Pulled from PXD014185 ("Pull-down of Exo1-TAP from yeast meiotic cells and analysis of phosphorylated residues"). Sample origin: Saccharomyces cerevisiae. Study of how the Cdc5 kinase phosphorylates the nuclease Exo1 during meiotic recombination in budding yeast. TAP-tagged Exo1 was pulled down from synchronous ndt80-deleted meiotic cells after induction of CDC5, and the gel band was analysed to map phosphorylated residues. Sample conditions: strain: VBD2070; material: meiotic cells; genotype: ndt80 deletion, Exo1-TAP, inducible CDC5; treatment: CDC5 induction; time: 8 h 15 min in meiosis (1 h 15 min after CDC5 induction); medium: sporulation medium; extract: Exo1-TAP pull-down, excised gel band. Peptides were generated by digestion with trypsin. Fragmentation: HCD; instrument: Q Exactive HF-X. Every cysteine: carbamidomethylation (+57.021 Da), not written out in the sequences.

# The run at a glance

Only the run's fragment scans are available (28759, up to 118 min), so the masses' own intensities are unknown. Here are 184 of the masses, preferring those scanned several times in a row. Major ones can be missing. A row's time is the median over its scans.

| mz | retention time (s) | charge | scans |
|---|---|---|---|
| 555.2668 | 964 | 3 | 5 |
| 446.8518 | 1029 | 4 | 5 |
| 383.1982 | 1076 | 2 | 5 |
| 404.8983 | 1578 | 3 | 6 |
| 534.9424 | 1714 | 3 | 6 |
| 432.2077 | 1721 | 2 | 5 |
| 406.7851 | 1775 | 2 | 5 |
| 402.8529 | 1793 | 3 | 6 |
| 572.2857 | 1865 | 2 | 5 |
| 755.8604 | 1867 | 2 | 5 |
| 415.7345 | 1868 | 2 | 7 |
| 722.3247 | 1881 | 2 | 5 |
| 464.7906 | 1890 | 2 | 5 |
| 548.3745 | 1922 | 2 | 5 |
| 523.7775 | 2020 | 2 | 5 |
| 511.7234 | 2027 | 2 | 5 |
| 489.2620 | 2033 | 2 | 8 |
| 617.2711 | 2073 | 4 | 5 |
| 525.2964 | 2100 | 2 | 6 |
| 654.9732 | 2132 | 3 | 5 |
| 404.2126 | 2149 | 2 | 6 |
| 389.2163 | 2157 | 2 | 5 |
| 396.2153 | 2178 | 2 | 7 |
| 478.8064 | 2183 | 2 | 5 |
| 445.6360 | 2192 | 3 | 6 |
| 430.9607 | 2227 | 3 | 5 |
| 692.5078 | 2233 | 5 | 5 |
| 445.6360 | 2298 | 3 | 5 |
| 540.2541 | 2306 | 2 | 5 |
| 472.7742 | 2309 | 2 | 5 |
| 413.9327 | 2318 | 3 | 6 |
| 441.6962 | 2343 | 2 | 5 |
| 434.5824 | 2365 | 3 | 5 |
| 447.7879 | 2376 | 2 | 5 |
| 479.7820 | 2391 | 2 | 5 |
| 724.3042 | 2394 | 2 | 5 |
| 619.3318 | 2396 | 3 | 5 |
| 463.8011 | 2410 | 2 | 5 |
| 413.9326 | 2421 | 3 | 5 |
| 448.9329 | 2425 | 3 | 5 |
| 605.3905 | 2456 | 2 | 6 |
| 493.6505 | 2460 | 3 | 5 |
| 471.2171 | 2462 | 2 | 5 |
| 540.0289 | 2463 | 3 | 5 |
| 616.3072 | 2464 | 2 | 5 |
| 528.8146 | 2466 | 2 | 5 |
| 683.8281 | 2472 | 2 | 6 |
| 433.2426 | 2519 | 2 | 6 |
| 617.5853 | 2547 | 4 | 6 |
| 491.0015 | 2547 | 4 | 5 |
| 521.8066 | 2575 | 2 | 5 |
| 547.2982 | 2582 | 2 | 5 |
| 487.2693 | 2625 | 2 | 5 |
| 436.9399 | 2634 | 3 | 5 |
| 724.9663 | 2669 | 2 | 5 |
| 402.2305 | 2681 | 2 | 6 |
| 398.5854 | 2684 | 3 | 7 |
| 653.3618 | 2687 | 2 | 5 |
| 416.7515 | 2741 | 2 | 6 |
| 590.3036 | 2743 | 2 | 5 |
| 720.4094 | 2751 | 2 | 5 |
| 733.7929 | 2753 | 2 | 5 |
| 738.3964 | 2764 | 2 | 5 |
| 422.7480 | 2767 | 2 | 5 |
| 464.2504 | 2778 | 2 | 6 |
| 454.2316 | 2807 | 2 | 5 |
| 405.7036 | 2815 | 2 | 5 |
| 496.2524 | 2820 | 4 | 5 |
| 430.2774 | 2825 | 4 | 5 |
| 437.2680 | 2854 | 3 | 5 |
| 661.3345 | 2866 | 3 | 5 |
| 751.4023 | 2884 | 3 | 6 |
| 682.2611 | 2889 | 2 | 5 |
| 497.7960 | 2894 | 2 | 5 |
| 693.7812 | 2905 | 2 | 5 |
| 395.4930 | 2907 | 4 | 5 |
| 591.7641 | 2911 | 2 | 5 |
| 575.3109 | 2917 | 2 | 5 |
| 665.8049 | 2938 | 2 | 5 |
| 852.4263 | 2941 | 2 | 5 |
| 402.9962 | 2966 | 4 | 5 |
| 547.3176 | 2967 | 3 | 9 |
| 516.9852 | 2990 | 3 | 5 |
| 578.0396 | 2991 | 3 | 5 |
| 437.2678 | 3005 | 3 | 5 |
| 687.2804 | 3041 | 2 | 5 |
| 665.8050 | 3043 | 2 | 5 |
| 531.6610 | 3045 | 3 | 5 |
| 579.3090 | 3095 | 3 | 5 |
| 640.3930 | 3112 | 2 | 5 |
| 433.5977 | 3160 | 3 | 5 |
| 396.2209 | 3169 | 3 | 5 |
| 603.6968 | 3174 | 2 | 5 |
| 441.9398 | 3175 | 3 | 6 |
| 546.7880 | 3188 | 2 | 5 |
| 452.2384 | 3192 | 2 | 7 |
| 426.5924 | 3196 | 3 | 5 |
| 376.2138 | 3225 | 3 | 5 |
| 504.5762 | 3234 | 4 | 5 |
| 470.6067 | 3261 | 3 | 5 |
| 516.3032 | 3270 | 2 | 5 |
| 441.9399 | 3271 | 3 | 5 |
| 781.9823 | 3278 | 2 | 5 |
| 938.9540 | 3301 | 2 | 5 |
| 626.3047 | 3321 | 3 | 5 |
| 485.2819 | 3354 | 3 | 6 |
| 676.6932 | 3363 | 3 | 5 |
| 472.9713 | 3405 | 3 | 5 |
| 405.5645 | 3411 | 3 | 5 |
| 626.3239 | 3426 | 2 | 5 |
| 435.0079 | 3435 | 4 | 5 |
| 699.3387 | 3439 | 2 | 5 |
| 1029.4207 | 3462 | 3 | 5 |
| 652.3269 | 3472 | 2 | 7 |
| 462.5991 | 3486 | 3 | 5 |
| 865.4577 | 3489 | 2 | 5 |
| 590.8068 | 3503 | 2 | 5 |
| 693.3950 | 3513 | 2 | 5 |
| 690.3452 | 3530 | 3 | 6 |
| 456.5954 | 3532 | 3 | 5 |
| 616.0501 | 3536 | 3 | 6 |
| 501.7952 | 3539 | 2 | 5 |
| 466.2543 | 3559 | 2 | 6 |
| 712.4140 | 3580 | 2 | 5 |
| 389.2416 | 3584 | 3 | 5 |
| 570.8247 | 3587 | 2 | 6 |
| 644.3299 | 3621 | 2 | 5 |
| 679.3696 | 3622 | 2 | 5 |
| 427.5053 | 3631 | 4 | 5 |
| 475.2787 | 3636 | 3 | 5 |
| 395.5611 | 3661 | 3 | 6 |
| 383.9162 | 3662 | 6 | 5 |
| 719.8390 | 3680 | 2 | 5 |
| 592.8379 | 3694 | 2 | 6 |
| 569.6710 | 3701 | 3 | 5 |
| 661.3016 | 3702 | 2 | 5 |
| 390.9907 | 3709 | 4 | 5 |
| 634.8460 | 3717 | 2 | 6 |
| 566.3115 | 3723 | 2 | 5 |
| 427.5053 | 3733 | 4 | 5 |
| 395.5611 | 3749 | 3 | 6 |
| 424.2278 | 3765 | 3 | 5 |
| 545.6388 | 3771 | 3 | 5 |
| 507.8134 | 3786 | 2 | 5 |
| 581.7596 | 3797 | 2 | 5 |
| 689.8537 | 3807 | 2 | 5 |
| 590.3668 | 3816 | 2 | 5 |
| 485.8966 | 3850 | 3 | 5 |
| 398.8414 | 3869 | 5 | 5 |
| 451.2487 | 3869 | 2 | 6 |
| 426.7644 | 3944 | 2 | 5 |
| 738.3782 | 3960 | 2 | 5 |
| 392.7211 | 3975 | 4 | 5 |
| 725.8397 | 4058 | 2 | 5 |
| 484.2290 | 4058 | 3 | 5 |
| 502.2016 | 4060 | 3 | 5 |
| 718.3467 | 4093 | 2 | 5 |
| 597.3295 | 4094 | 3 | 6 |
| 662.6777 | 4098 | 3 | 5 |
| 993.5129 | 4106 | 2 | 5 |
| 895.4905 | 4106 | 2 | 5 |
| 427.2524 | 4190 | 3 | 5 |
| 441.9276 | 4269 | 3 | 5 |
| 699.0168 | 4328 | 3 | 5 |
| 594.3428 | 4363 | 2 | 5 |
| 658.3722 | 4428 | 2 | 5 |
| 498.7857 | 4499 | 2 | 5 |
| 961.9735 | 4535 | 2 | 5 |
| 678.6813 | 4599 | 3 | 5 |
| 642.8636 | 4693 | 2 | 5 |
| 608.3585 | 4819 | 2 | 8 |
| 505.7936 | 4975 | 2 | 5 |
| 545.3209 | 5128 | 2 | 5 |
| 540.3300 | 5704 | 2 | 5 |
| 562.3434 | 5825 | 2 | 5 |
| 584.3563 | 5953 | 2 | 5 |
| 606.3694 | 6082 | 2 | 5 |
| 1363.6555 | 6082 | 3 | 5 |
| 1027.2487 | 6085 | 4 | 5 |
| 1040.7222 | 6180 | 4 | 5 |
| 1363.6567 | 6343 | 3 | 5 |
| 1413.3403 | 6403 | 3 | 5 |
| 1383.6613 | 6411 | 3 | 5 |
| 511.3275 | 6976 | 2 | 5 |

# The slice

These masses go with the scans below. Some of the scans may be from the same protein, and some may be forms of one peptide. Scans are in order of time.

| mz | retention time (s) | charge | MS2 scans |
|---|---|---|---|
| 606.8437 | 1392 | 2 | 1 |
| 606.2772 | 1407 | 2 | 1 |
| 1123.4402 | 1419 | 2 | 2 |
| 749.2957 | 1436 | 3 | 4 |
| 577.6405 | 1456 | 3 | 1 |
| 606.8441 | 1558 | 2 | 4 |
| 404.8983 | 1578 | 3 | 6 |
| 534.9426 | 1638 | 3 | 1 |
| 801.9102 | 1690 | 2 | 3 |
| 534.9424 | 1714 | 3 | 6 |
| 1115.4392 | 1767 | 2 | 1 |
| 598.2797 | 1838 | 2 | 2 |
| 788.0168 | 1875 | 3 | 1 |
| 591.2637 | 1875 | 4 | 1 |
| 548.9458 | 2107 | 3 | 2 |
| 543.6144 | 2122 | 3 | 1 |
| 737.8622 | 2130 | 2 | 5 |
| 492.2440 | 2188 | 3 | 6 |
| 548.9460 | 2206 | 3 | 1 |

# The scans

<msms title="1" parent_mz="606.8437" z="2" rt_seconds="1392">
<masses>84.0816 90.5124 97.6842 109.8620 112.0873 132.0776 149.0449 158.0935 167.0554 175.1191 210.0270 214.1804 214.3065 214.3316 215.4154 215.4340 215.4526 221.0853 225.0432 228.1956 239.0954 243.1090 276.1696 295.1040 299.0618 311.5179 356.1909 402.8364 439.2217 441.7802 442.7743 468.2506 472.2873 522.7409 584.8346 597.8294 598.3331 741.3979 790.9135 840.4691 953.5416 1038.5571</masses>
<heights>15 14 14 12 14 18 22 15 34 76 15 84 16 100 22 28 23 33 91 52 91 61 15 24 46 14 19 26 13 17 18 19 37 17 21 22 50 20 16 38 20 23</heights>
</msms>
Call: NQITQRPSLR
Conf.: 0.90
Source protein: Exodeoxyribonuclease 1 (EXO1, P39875)
What each peak is:
175.1191	y1+
243.1090	b2+
598.3331	prec-NH3++
840.4691	y7-NH3+
472.2873	y4+
1038.5571	b9+
597.8294	prec-H2O++
741.3979	b6+
953.5416	y8-NH3+
356.1909	b3+
158.0935	y1-NH3+
112.0873	R-NH3 immonium
439.2217	b4-H2O+

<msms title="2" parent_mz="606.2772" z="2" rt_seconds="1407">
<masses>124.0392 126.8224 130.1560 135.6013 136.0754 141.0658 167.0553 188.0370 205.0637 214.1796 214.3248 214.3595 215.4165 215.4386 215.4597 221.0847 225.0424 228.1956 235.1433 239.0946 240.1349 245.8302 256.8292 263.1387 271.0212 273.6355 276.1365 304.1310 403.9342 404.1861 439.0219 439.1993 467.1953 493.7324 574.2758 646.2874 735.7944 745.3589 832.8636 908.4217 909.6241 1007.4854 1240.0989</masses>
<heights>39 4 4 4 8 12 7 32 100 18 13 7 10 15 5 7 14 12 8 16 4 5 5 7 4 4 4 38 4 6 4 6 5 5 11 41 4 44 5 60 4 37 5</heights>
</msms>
Call: GM[Oxidation]VYVNQNRD
Conf.: 0.99
Source protein: Exodeoxyribonuclease 1 (EXO1, P39875)
What each peak is:
205.0637	b2+
908.4217	y7+
745.3589	y6+
646.2874	y5+
304.1310	b3+
1007.4854	y8+
141.0658	b2-CH4SO+
574.2758	prec-CH4SO++
235.1433	int. VY-CO
136.0754	Y immonium
263.1387	int. VY
439.1993	a4+
404.1861	y3+
467.1953	b4+
240.1349	b3-CH4SO+
276.1365	a3+

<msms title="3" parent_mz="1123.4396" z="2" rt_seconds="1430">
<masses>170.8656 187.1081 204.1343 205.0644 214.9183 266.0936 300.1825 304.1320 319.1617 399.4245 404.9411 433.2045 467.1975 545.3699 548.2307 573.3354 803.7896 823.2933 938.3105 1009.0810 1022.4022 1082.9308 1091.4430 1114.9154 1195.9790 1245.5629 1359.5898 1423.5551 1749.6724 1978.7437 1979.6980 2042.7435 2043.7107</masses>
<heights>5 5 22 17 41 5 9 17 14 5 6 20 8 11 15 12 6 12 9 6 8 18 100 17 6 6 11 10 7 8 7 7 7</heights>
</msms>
Compared with scan 2, the neutral mass is about 1034.32 Da heavier. Recurring here: scan 2's b2+, b3+ and b4+.
Call: GM[Oxidation]VYVNQNRDDDCDDNDGK
Conf.: 0.99
Source protein: Exodeoxyribonuclease 1 (EXO1, P39875)
What each peak is:
1091.4430	prec-CH4SO++
204.1343	y2+
433.2045	y4+
304.1320	b3+
205.0644	b2+
548.2307	y5+
319.1617	y3+
823.2933	y7+
1359.5898	b12-CH4SO+
938.3105	y8+
1978.7437	b17-CH4SO+
467.1975	b4+
1749.6724	b15-CH4SO+
2042.7435	b17+
187.1081	y2-NH3+

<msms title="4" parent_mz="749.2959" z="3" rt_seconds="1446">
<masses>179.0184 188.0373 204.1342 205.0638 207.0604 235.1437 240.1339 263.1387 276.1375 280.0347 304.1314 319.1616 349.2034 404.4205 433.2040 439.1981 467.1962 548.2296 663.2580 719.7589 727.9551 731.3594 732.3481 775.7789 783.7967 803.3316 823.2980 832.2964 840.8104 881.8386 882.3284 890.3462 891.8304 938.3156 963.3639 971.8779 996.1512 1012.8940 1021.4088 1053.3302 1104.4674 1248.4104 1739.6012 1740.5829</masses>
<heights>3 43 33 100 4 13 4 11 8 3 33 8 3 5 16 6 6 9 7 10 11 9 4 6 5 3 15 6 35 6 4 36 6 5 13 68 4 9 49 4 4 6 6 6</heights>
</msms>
Same neutral mass as scan 3, at another charge and at about the same time. Shared peaks include scan 3's b2+, b3+, b4+, y2+, y3+, y4+, y5+ and y8+.
Call: GM[Oxidation]VYVNQNRDDDCDDNDGK
Conf.: 0.99
Source protein: Exodeoxyribonuclease 1 (EXO1, P39875)
What each peak is:
205.0638	b2+
971.8779	y16++
1021.4088	y17++
890.3462	y15++
840.8104	y14++
204.1342	y2+
304.1314	b3+
433.2040	y4+
235.1437	int. VY-CO
963.3639	y16-NH3++
263.1387	int. VY
719.7589	y12++
548.2296	y5+
1012.8940	y17-NH3++
319.1616	y3+
276.1375	a3+
663.2580	y6+
467.1962	b4+
832.2964	y14-NH3++
439.1981	a4+
881.8386	y15-NH3++
938.3156	y8+
783.7967	y13++
240.1339	b3-CH4SO+

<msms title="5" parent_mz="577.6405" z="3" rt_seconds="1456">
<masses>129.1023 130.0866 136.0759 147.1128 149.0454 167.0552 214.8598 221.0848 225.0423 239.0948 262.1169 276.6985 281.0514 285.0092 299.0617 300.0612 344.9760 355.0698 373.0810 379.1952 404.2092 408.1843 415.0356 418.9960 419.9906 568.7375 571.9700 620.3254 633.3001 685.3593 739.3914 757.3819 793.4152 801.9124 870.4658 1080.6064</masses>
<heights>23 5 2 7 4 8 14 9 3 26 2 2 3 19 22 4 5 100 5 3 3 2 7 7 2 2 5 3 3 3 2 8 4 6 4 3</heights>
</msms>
Call: KSFNSSPILHEESKK
Conf.: 0.90
Source protein: Exodeoxyribonuclease 1 (EXO1, P39875)
What each peak is:
129.1023	y1-H2O+
757.3819	y6+
147.1128	y1+
801.9124	y14++
571.9700	prec-NH3+++
130.0866	y1-NH3+
870.4658	y7+
620.3254	y5+
379.1952	y6++
1080.6064	y9+
633.3001	b6-H2O+

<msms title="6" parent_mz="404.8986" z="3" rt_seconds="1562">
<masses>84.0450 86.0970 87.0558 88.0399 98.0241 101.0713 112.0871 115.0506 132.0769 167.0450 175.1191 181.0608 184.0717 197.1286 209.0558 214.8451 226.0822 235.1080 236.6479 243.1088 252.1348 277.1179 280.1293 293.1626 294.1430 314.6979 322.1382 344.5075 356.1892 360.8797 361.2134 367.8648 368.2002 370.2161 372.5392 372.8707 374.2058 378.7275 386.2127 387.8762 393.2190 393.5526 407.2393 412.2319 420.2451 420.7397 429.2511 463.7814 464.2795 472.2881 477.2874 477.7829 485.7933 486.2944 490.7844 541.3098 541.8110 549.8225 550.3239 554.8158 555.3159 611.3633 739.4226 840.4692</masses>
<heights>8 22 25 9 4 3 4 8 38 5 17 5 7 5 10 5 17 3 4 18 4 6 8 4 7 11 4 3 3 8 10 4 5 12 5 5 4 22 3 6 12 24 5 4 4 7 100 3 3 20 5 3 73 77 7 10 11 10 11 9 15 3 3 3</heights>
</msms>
Same neutral mass as scan 1, at another charge, but 3 min later. Recurring here: scan 1's b2+, b3+, y1+ and y4+.
Call: NQITQRPSLR
Conf.: 0.99
Source protein: Exodeoxyribonuclease 1 (EXO1, P39875)
What each peak is:
429.2511	y7++
486.2944	y8++ 13C
485.7933	y8++
87.0558	a1+
86.0970	L/I immonium
378.7275	y6++
472.2881	y4+
243.1088	b2+
226.0822	b2-NH3+
175.1191	y1+
370.2161	y6-NH3++
550.3239	y9++ 13C
541.8110	y9-NH3++ 13C
314.6979	y5++
549.8225	y9++
541.3098	y9-NH3++
84.0450	Q-NH3 immonium
420.7397	y7-NH3++
112.0871	R-NH3 immonium
236.6479	y4++
420.2451	y7-H2O++
840.4692	y7-NH3+
739.4226	y6-NH3+
386.2127	int. TQR
611.3633	y5-NH3+
101.0713	Q immonium
356.1892	b3+

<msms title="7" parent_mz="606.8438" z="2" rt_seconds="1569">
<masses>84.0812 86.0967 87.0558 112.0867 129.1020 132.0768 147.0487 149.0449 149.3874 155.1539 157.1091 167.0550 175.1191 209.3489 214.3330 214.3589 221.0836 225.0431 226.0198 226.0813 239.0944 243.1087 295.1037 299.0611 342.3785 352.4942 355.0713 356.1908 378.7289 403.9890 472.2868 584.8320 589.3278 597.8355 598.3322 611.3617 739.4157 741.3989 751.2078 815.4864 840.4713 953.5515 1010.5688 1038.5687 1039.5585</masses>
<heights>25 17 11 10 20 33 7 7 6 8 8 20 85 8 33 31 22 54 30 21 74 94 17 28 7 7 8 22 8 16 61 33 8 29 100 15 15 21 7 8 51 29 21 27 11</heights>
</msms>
The same precursor as scan 1, but 3 min later. Recurring here: that scan's b2+, b3+, b6+, b9+, y1+ and y4+.
Call: NQITQRPSLR
Conf.: 0.98
Source protein: Exodeoxyribonuclease 1 (EXO1, P39875)
What each peak is:
598.3322	prec-NH3++
243.1087	b2+
175.1191	y1+
472.2868	y4+
840.4713	y7-NH3+
597.8355	prec-H2O++
953.5515	y8-NH3+
1038.5687	b9+
356.1908	b3+
741.3989	b6+
226.0813	b2-NH3+
1010.5688	a9+
86.0967	L/I immonium
611.3617	y5-NH3+
739.4157	y6-NH3+
87.0558	a1+
112.0867	R-NH3 immonium
378.7289	y6++
157.1091	y1-H2O+

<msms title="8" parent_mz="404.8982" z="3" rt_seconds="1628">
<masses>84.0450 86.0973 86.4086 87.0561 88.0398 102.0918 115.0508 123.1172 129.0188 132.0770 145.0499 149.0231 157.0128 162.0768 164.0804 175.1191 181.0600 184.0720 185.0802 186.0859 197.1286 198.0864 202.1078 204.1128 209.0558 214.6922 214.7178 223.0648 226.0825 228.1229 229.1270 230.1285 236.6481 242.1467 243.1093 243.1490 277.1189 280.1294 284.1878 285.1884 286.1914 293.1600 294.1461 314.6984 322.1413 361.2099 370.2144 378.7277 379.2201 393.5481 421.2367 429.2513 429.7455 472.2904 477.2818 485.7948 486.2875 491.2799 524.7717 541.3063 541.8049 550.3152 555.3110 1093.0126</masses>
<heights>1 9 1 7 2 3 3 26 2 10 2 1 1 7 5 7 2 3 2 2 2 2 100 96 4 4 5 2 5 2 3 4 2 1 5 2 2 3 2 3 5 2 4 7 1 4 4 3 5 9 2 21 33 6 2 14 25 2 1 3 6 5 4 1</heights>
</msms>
Same neutral mass as scan 1, in a different charge state, but 4 min later. Shared peaks include that scan's b2+, y1+ and y4+.
Call: NQITQRPSLR
Conf.: 0.99
Source protein: Exodeoxyribonuclease 1 (EXO1, P39875)
What each peak is:
429.2513	y7++
485.7948	y8++
86.0973	L/I immonium
175.1191	y1+
314.6984	y5++
87.0561	a1+
472.2904	y4+
226.0825	b2-NH3+
243.1093	b2+
370.2144	y6-NH3++
378.7277	y6++
541.3063	y9-NH3++
477.2818	y8-NH3++
236.6481	y4++
84.0450	Q-NH3 immonium

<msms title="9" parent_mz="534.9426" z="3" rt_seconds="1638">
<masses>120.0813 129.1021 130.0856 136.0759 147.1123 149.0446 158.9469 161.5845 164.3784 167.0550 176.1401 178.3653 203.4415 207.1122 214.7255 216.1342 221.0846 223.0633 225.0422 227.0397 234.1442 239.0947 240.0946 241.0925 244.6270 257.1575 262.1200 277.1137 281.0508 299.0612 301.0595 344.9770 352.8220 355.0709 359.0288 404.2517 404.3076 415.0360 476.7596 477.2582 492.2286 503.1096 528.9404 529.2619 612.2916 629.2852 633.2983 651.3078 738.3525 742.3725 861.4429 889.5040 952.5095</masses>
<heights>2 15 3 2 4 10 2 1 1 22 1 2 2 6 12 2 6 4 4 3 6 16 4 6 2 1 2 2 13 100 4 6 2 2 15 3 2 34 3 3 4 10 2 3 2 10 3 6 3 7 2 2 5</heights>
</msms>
Against scan 5, the neutral mass is about 128.09 Da lighter. The peaks in common include scan 5's y1+. Shifted by that mass: scan 5's y5+ to 492.2286 (y4+ here), y6+ to 629.2852 (y5+ here), y7+ to 742.3725 (y6+ here), y9+ to 952.5095 (y8+ here).
Call: KSFNSSPILHEESK
Conf.: 0.99
Source protein: Exodeoxyribonuclease 1 (EXO1, P39875)
What each peak is:
129.1021	y1-H2O+
629.2852	y5+
742.3725	y6+
234.1442	y2+
651.3078	b6+
952.5095	y8+
147.1123	y1+
492.2286	y4+
130.0856	y1-NH3+
633.2983	b6-H2O+
477.2582	y8++ 13C
476.7596	y8++
529.2619	prec-NH3+++
120.0813	F immonium
861.4429	b8+
216.1342	b2+
528.9404	prec-H2O+++
612.2916	y11-NH3++

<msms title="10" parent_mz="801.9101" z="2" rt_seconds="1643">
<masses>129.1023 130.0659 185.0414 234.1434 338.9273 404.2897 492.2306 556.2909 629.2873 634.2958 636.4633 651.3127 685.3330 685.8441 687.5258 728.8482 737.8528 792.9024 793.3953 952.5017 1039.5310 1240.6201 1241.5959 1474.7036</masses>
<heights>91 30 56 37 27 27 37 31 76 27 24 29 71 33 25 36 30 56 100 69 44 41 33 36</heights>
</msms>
The same neutral mass as scan 9, at another charge and at about the same time. Shared peaks include that scan's b6+, y2+, y4+, y5+ and y8+.
Call: KSFNSSPILHEESK
Conf.: 0.99
Source protein: Exodeoxyribonuclease 1 (EXO1, P39875)
What each peak is:
793.3953	prec-NH3++
129.1023	y1-H2O+
629.2873	y5+
685.3330	b12++
952.5017	y8+
792.9024	prec-H2O++
1039.5310	y9+
1240.6201	b11+
492.2306	y4+
234.1434	y2+
728.8482	b13++
1474.7036	y13+
556.2909	b10++
737.8528	y13++
651.3127	b6+

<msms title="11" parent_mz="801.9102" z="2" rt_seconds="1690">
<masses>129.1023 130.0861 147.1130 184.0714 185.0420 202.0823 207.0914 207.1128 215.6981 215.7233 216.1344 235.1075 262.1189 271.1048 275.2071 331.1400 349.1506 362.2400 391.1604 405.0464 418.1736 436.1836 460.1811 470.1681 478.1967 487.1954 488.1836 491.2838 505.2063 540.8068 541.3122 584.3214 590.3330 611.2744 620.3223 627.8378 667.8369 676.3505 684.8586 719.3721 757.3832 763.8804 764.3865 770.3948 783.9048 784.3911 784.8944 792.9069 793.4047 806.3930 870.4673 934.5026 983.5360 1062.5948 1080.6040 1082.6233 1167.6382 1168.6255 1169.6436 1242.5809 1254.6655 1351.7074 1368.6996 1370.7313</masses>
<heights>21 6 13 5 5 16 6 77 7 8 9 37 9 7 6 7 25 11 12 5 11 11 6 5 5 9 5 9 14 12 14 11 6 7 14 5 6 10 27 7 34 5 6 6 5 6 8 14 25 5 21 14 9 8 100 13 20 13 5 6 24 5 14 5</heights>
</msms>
Compared with scan 5, the neutral mass is about 128.09 Da lighter. Shared peaks include scan 5's y1+, y5+, y6+, y7+ and y9+.
Call: SFNSSPILHEESKK
Conf.: 0.99
Source protein: Exodeoxyribonuclease 1 (EXO1, P39875)
What each peak is:
1080.6040	y9+
207.1128	a2+
235.1075	b2+
757.3832	y6+
684.8586	y12++
349.1506	b3+
793.4047	prec-NH3++
1254.6655	y11+
129.1023	y1-H2O+
870.4673	y7+
1167.6382	y10+
202.0823	int. NS
505.2063	b5-H2O+
620.3223	y5+
541.3122	y9++ 13C
792.9069	prec-H2O++
1368.6996	y12+
147.1130	y1+
540.8068	y9++
362.2400	y3+
436.1836	b4+
584.3214	y10++
418.1736	b4-H2O+
676.3505	y12-NH3++
491.2838	y4+
262.1189	int. FN
216.1344	int. SK
1062.5948	y9-H2O+
331.1400	b3-H2O+
719.3721	int. PILHEE
275.2071	y2+
130.0861	y1-NH3+
590.3330	int. PILHE
627.8378	y11++
184.0714	int. NS-H2O

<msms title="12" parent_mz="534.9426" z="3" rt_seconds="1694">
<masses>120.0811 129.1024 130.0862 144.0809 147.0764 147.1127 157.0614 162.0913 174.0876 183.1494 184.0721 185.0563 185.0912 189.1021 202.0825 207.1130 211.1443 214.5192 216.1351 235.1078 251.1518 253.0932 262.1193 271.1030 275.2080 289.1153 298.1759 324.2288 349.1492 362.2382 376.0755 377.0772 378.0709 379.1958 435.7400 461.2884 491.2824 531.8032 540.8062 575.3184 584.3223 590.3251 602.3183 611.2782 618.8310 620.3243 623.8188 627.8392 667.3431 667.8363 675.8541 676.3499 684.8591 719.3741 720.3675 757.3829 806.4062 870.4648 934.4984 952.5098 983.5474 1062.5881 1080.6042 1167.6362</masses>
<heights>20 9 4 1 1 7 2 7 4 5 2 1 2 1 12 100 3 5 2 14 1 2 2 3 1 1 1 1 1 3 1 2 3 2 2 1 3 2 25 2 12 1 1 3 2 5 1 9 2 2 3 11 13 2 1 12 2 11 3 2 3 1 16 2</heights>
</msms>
The same neutral mass as scan 11, at another charge and at about the same time. The peaks in common include scan 11's y6+, y7+, y9+, y9++, y10+, y10++, y11++ and y12++.
Call: SFNSSPILHEESKK
Conf.: 0.99
Source protein: Exodeoxyribonuclease 1 (EXO1, P39875)
What each peak is:
207.1130	a2+
540.8062	y9++
120.0811	F immonium
1080.6042	y9+
235.1078	b2+
684.8591	y12++
202.0825	int. NS
584.3223	y10++
757.3829	y6+
676.3499	y12-NH3++
870.4648	y7+
129.1024	y1-H2O+
627.8392	y11++
147.1127	y1+
183.1494	int. PI-CO
620.3243	y5+
130.0862	y1-NH3+
174.0876	int. NS-CO
271.1030	int. NSS-H2O
211.1443	int. PI
675.8541	y12-H2O++
362.2382	y3+
491.2824	y4+
983.5474	y8+
1167.6362	y10+
575.3184	y10-H2O++
435.7400	y7++
531.8032	y9-H2O++
262.1193	int. FN
618.8310	y11-H2O++
184.0721	int. NS-H2O
379.1958	y6++
719.3741	int. PILHEE
216.1351	int. SK
185.0912	int. SP
461.2884	int. PILH
289.1153	int. NSS
298.1759	int. SPI
324.2288	int. PIL
590.3251	int. PILHE
602.3183	y5-H2O+
349.1492	b3+
1062.5881	y9-H2O+
275.2080	y2+
251.1518	int. LH

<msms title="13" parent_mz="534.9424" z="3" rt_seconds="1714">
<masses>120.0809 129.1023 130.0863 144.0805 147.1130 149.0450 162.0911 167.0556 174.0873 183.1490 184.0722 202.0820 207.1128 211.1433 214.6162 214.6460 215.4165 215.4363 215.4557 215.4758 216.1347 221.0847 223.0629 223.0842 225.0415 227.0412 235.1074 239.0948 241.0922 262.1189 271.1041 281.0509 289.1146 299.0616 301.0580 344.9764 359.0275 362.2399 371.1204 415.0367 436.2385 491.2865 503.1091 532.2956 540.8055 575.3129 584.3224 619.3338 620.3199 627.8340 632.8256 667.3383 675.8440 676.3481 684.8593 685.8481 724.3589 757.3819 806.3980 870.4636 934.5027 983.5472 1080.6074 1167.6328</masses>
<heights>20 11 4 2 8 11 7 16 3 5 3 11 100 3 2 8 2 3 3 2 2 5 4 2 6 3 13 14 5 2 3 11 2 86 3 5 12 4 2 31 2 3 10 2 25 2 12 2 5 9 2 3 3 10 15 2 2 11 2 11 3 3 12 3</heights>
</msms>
Same neutral mass as scan 11, in a different charge state and at about the same time. Recurring here: scan 11's y6+, y7+, y9+, y9++, y10+, y10++, y11++ and y12++.
Call: SFNSSPILHEESKK
Conf.: 0.99
Source protein: Exodeoxyribonuclease 1 (EXO1, P39875)
What each peak is:
207.1128	a2+
540.8055	y9++
120.0809	F immonium
684.8593	y12++
235.1074	b2+
1080.6074	y9+
584.3224	y10++
757.3819	y6+
202.0820	int. NS
129.1023	y1-H2O+
870.4636	y7+
676.3481	y12-NH3++
627.8340	y11++
147.1130	y1+
183.1490	int. PI-CO
620.3199	y5+
130.0863	y1-NH3+
362.2399	y3+
174.0873	int. NS-CO
491.2865	y4+
675.8440	y12-H2O++
271.1041	int. NSS-H2O
211.1433	int. PI
983.5472	y8+
1167.6328	y10+
184.0722	int. NS-H2O
262.1189	int. FN
216.1347	int. SK
532.2956	y9-NH3++
575.3129	y10-H2O++
289.1146	int. NSS
619.3338	y11-NH3++

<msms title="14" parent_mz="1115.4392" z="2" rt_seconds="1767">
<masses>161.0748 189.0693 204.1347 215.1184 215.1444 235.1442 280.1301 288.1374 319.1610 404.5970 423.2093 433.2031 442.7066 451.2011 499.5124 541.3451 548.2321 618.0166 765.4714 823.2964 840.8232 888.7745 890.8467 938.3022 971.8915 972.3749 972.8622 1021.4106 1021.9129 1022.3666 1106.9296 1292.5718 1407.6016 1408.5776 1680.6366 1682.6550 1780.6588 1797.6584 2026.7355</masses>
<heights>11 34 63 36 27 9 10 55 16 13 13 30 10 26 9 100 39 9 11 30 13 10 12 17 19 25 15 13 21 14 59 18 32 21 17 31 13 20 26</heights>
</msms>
Compared with scan 3, the neutral mass is about 16.00 Da lighter. The peaks in common include scan 3's y2+, y3+, y4+, y5+, y7+ and y8+. Moved by the same mass: scan 3's b2+ to 189.0693, b3+ to 288.1374, b4+ to 451.2011, b17+ to 2026.7355.
Call: GMVYVNQNRDDDCDDNDGK
Conf.: 0.99
Source protein: Exodeoxyribonuclease 1 (EXO1, P39875)
What each peak is:
204.1347	y2+
1106.9296	prec-NH3++
288.1374	b3+
548.2321	y5+
189.0693	b2+
1407.6016	b12+
1682.6550	b14+
433.2031	y4+
823.2964	y7+
2026.7355	b17+
451.2011	b4+
1021.9129	y17++ 13C
1797.6584	b15+
971.8915	y16++
1292.5718	b11+
938.3022	y8+
1680.6366	y14+
319.1610	y3+
423.2093	a4+
1780.6588	b15-NH3+
1021.4106	y17++
840.8232	y14++
161.0748	a2+

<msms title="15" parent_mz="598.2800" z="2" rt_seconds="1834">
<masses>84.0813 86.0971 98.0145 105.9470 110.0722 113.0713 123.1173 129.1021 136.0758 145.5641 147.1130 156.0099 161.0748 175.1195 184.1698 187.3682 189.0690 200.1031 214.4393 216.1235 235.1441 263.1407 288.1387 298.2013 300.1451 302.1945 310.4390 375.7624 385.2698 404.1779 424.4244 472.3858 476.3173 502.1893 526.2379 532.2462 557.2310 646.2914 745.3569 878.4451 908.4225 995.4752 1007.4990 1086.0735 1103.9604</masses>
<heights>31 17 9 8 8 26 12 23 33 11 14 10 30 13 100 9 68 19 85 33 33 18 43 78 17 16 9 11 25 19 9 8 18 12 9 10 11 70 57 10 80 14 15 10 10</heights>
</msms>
Compared with scan 2, this peptide measures about 15.99 Da lighter. Shared peaks include that scan's y5+, y6+, y7+ and y8+. Shifted by that mass: scan 2's b2+ to 189.0690, b3+ to 288.1387.
Call: GMVYVNQNRD
Conf.: 0.99
Source protein: Exodeoxyribonuclease 1 (EXO1, P39875)
What each peak is:
908.4225	y7+
646.2914	y5+
189.0690	b2+
745.3569	y6+
288.1387	b3+
136.0758	Y immonium
161.0748	a2+
1007.4990	y8+
532.2462	y4+

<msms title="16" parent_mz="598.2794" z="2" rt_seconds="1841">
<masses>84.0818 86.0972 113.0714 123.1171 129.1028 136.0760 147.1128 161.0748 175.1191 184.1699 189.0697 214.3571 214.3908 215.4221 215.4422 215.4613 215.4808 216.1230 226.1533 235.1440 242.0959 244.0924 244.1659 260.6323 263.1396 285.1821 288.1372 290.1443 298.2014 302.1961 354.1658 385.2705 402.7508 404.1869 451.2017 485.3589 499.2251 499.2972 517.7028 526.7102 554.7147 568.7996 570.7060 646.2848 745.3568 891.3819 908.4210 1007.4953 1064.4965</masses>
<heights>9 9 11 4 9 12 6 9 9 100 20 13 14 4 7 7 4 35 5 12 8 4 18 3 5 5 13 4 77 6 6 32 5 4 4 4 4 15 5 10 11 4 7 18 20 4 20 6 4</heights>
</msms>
The same precursor as scan 15 and at about the same time. Shared peaks include scan 15's b2+, b3+, y5+, y6+, y7+ and y8+.
Call: GMVYVNQNRD
Conf.: 0.99
Source protein: Exodeoxyribonuclease 1 (EXO1, P39875)
What each peak is:
189.0697	b2+
908.4210	y7+
745.3568	y6+
646.2848	y5+
288.1372	b3+
136.0760	Y immonium
161.0748	a2+
1007.4953	y8+
290.1443	y2+
891.3819	y7-NH3+
451.2017	b4+
404.1869	y3+

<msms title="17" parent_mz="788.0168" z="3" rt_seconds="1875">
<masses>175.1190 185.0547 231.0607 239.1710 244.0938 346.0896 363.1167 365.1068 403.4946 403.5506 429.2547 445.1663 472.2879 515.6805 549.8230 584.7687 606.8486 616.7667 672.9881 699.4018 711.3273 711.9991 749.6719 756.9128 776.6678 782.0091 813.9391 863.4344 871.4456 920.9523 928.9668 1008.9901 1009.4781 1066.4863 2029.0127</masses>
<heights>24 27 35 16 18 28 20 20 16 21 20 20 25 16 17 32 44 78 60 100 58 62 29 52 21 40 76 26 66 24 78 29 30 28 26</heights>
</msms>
Against scan 6, this peptide measures about 1149.35 Da heavier. The peaks in common include that scan's y1+, y4+, y7++ and y9++.
Call: DDDCDDNDGKNQITQRPSLR
Conf.: 0.99
Source protein: Exodeoxyribonuclease 1 (EXO1, P39875)
What each peak is:
699.4018	y12++
928.9668	y16++
813.9391	y14++
871.4456	y15++
672.9881	y17+++
711.3273	y18+++
756.9128	y13++
606.8486	y10++
782.0091	prec-H2O+++
231.0607	b2+
749.6719	y19+++
1008.9901	y17++
346.0896	b3+
1066.4863	y18++
472.2879	y4+
175.1190	y1+
429.2547	y7++
549.8230	y9++

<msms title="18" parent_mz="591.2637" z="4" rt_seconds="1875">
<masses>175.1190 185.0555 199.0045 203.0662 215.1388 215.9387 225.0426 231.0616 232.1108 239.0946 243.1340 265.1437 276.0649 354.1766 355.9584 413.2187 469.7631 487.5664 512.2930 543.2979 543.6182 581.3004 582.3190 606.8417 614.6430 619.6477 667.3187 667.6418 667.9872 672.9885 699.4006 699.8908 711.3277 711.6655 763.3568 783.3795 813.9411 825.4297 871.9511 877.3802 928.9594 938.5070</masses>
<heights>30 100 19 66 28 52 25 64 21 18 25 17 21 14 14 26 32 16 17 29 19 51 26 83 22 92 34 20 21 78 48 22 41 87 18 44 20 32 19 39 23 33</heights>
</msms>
The same neutral mass as scan 17, in a different charge state and at about the same time. Recurring here: that scan's b2+, y1+, y10++, y12++, y14++, y16++, y17+++ and y18+++.
Call: DDDCDDNDGKNQITQRPSLR
Conf.: 0.90
Source protein: Exodeoxyribonuclease 1 (EXO1, P39875)
What each peak is:
619.6477	y16+++
711.6655	y18+++ 13C
606.8417	y10++
672.9885	y17+++
203.0662	a2+
231.0616	b2+
581.3004	y15+++
699.4006	y12++
711.3277	y18+++
175.1190	y1+
928.9594	y16++
813.9411	y14++

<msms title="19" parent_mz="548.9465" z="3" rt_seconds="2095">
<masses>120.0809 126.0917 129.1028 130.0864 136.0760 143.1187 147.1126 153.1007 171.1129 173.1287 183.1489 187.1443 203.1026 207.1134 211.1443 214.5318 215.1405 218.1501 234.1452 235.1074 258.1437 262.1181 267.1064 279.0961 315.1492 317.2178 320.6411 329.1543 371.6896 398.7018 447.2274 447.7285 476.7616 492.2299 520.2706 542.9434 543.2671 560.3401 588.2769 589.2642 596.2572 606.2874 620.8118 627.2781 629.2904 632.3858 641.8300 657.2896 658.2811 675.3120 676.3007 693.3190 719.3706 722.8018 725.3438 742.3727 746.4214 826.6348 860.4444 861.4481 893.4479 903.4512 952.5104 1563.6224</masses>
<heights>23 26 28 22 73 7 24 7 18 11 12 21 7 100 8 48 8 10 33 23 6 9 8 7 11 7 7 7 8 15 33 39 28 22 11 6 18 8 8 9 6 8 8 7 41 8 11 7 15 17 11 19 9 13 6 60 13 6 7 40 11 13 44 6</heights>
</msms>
Against scan 9, the neutral mass is about 42.01 Da heavier. The peaks in common include that scan's y1+, y2+, y4+, y5+, y6+, y8+ and y8++. Moved by the same mass: scan 9's b2+ to 258.1437, b6+ to 693.3190, b8+ to 903.4512.
Call: [Acetyl]-KSFNSSPILHEESK
Conf.: 0.90
Source protein: Exodeoxyribonuclease 1 (EXO1, P39875)
What each peak is:
207.1134	int. SF-CO
742.3727	y6+
952.5104	y8+
629.2904	y5+
234.1452	y2+
476.7616	y8++
129.1028	y1-H2O+
147.1126	y1+
235.1074	int. SF
120.0809	F immonium
492.2299	y4+
130.0864	y1-NH3+
693.3190	b6+
543.2671	prec-NH3+++
171.1129	b1+
675.3120	b6-H2O+
903.4512	b8+
183.1489	int. PI-CO
315.1492	y5++
676.3007	b6-NH3+
520.2706	y9++
641.8300	b11++
262.1181	int. FN
719.3706	int. PILHEE
589.2642	b5-NH3+
606.2874	b5+
371.6896	y6++
588.2769	b5-H2O+
267.1064	int. HE
620.8118	y11++
211.1443	int. PI
143.1187	a1+
725.3438	y6-NH3+
542.9434	prec-H2O+++
258.1437	b2+

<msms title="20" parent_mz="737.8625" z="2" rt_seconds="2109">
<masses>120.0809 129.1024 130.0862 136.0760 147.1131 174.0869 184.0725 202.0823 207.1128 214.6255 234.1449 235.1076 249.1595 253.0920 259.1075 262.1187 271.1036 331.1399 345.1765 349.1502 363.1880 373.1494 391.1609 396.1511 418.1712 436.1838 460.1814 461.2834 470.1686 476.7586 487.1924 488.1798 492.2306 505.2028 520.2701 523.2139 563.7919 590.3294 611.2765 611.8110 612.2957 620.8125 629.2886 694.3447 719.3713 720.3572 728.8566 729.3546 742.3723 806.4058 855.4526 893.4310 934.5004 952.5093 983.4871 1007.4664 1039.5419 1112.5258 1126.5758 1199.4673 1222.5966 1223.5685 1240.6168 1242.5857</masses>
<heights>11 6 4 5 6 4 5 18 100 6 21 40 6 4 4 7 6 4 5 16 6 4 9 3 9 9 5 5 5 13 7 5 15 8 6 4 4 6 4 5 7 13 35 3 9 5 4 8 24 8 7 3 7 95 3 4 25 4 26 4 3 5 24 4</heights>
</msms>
Against scan 13, the neutral mass is about 128.09 Da lighter. The peaks in common include that scan's b2+ and y1+. Shifted by that mass: that scan's y3+ to 234.1449 (y2+ here), y4+ to 363.1880 (y3+ here), y5+ to 492.2306 (y4+ here), y6+ to 629.2886 (y5+ here), y7+ to 742.3723 (y6+ here).
Call: SFNSSPILHEESK
Conf.: 0.99
Source protein: Exodeoxyribonuclease 1 (EXO1, P39875)
What each peak is:
207.1128	a2+
952.5093	y8+
235.1076	b2+
629.2886	y5+
1126.5758	y10+
1039.5419	y9+
742.3723	y6+
1240.6168	y11+
234.1449	y2+
202.0823	int. NS
349.1502	b3+
492.2306	y4+
620.8125	y11++
476.7586	y8++
120.0809	F immonium
436.1838	b4+
418.1712	b4-H2O+
719.3713	int. PILHEE
729.3546	prec-NH3++
505.2028	b5-H2O+
855.4526	y7+
934.5004	y8-H2O+
262.1187	int. FN
520.2701	y9++
363.1880	y3+
129.1024	y1-H2O+
147.1131	y1+
590.3294	int. PILHE
184.0725	int. NS-H2O
345.1765	y3-H2O+
611.8110	y11-H2O++
1223.5685	b11-H2O+
461.2834	int. PILH
728.8566	prec-H2O++
174.0869	int. NS-CO
563.7919	y10++
611.2765	y5-H2O+
331.1399	b3-H2O+
523.2139	b5+
130.0862	y1-NH3+
1222.5966	y11-H2O+
396.1511	int. HEE
694.3447	y12++
983.4871	b9+

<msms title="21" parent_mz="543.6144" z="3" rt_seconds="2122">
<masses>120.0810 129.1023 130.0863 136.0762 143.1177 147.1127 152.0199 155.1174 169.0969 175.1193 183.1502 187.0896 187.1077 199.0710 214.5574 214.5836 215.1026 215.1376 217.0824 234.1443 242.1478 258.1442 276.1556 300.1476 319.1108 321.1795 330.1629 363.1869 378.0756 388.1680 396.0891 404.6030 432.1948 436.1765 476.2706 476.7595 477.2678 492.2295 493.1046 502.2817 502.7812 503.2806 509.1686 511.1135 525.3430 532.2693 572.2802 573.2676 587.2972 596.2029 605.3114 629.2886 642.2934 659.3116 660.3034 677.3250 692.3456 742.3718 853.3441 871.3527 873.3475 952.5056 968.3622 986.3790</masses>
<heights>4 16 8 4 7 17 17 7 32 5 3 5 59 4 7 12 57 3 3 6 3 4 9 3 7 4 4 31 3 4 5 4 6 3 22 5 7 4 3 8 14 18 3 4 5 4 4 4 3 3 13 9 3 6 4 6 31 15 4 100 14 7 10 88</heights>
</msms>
Against scan 9, the neutral mass is about 26.02 Da heavier. Recurring here: that scan's y1+, y2+, y4+, y5+, y6+, y8+ and y8++. Moved by the same mass: that scan's b2+ to 242.1478, b6+ to 677.3250.
Call: [Delta:H(2)C(2)]-KSFNSSPILHEESK
Conf.: 0.85
Runners-up: none of these, probability 0.15
Source protein: Exodeoxyribonuclease 1 (EXO1, P39875)
What each peak is:
363.1869	y3+
147.1127	y1+
129.1023	y1-H2O+
742.3718	y6+
629.2886	y5+
130.0863	y1-NH3+
155.1174	b1+
952.5056	y8+
234.1443	y2+
677.3250	b6+
659.3116	b6-H2O+
476.7595	y8++
573.2676	b5-NH3+
572.2802	b5-H2O+
330.1629	b6-H2O++
492.2295	y4+
120.0810	F immonium
660.3034	b6-NH3+
242.1478	b2+

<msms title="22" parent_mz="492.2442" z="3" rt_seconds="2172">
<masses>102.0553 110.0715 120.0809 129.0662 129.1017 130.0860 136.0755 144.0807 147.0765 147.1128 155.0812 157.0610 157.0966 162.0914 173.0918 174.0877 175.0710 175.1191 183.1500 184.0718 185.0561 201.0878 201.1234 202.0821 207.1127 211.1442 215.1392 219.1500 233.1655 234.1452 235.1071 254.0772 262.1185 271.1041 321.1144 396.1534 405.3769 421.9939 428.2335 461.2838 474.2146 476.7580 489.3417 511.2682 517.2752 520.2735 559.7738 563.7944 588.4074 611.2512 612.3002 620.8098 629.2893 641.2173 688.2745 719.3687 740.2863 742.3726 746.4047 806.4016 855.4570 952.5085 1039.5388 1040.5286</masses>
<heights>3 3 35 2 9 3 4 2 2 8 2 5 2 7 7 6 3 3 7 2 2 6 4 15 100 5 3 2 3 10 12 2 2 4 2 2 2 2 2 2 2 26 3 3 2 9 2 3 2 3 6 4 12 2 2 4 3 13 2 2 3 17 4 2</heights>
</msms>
The same neutral mass as scan 20, in a different charge state. The peaks in common include that scan's y6+, y7+, y8+, y8++, y9+, y9++, y10++ and y11++.
Call: SFNSSPILHEESK
Conf.: 0.99
Source protein: Exodeoxyribonuclease 1 (EXO1, P39875)
What each peak is:
207.1127	a2+
120.0809	F immonium
476.7580	y8++
952.5085	y8+
202.0821	int. NS
742.3726	y6+
629.2893	y5+
235.1071	b2+
234.1452	y2+
520.2735	y9++
129.1017	y1-H2O+
147.1128	y1+
173.0918	y3-H2O++
183.1500	int. PI-CO
174.0877	int. NS-CO
211.1442	int. PI
157.0610	int. SS-H2O
1039.5388	y9+
620.8098	y11++
719.3687	int. PILHEE
102.0553	E immonium
563.7944	y10++
855.4570	y7+
511.2682	y9-H2O++
175.0710	int. SS
130.0860	y1-NH3+
110.0715	H immonium
396.1534	int. HEE
147.0765	int. SS-CO
184.0718	int. NS-H2O
262.1185	int. FN
461.2838	int. PILH
428.2335	y7++
474.2146	y4-H2O+

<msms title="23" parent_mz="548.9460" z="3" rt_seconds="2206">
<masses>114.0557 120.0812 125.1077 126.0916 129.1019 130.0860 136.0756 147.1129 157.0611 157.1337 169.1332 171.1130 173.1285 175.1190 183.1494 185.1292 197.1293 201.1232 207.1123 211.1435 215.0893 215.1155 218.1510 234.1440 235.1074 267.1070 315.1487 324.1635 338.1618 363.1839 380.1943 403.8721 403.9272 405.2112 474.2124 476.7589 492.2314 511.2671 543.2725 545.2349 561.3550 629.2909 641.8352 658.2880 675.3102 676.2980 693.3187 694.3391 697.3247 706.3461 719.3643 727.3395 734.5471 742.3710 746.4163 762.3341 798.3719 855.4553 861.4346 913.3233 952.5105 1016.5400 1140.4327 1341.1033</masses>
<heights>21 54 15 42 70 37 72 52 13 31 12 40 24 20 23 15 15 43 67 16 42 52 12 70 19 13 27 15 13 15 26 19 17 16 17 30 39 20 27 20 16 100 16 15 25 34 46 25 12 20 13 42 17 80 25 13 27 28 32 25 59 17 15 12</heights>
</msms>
The same precursor as scan 19, but 2 min later. The peaks in common include that scan's y1+, y2+, y4+, y5+, y5++, y6+, y8+ and y8++.
Call: [Acetyl]-KSFNSSPILHEESK
Conf.: 0.90
Source protein: Exodeoxyribonuclease 1 (EXO1, P39875)
What each peak is:
629.2909	y5+
742.3710	y6+
129.1019	y1-H2O+
234.1440	y2+
207.1123	int. SF-CO
952.5105	y8+
120.0812	F immonium
147.1129	y1+
693.3187	b6+
171.1130	b1+
492.2314	y4+
130.0860	y1-NH3+
676.2980	b6-NH3+
476.7589	y8++
855.4553	y7+
543.2725	prec-NH3+++
315.1487	y5++
380.1943	int. LHE
675.3102	b6-H2O+
694.3391	y12++
183.1494	int. PI-CO
706.3461	b12++
511.2671	y9-H2O++
235.1074	int. SF
1016.5400	b9+
474.2124	y4-H2O+
405.2112	b3+
211.1435	int. PI
363.1839	y3+
267.1070	int. HE
338.1618	b6-H2O++

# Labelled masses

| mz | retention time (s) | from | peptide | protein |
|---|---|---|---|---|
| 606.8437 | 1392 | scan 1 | NQITQRPSLR | EXO1 |
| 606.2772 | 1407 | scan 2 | GM[Oxidation]VYVNQNRD | EXO1 |
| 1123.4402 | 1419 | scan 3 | GM[Oxidation]VYVNQNRDDDCDDNDGK | EXO1 |
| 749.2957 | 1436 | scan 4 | GM[Oxidation]VYVNQNRDDDCDDNDGK | EXO1 |
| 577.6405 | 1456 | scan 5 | KSFNSSPILHEESKK | EXO1 |
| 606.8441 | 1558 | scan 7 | NQITQRPSLR | EXO1 |
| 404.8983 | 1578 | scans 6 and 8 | NQITQRPSLR | EXO1 |
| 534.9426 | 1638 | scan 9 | KSFNSSPILHEESK | EXO1 |
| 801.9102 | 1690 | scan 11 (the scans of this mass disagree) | SFNSSPILHEESKK | EXO1 |
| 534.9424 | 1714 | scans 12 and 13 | SFNSSPILHEESKK | EXO1 |
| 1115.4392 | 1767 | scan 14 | GMVYVNQNRDDDCDDNDGK | EXO1 |
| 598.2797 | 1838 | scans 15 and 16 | GMVYVNQNRD | EXO1 |
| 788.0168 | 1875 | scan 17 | DDDCDDNDGKNQITQRPSLR | EXO1 |
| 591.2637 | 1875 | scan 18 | DDDCDDNDGKNQITQRPSLR | EXO1 |
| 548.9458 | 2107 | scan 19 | [Acetyl]-KSFNSSPILHEESK | EXO1 |
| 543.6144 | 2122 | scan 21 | [Delta:H(2)C(2)]-KSFNSSPILHEESK | EXO1 |
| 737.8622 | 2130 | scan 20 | SFNSSPILHEESK | EXO1 |
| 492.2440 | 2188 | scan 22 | SFNSSPILHEESK | EXO1 |
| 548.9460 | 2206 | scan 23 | [Acetyl]-KSFNSSPILHEESK | EXO1 |

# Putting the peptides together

- Scans 1, 2, 3, 4, 5, 6, 7, 8, 9, 10, 11, 12, 13, 14, 15, 16, 17, 18, 19, 20, 21, 22 and 23: 8 peptides of Exodeoxyribonuclease 1 (EXO1, P39875). These scans cover residues 609-637 and 659-673 of its 702 residues.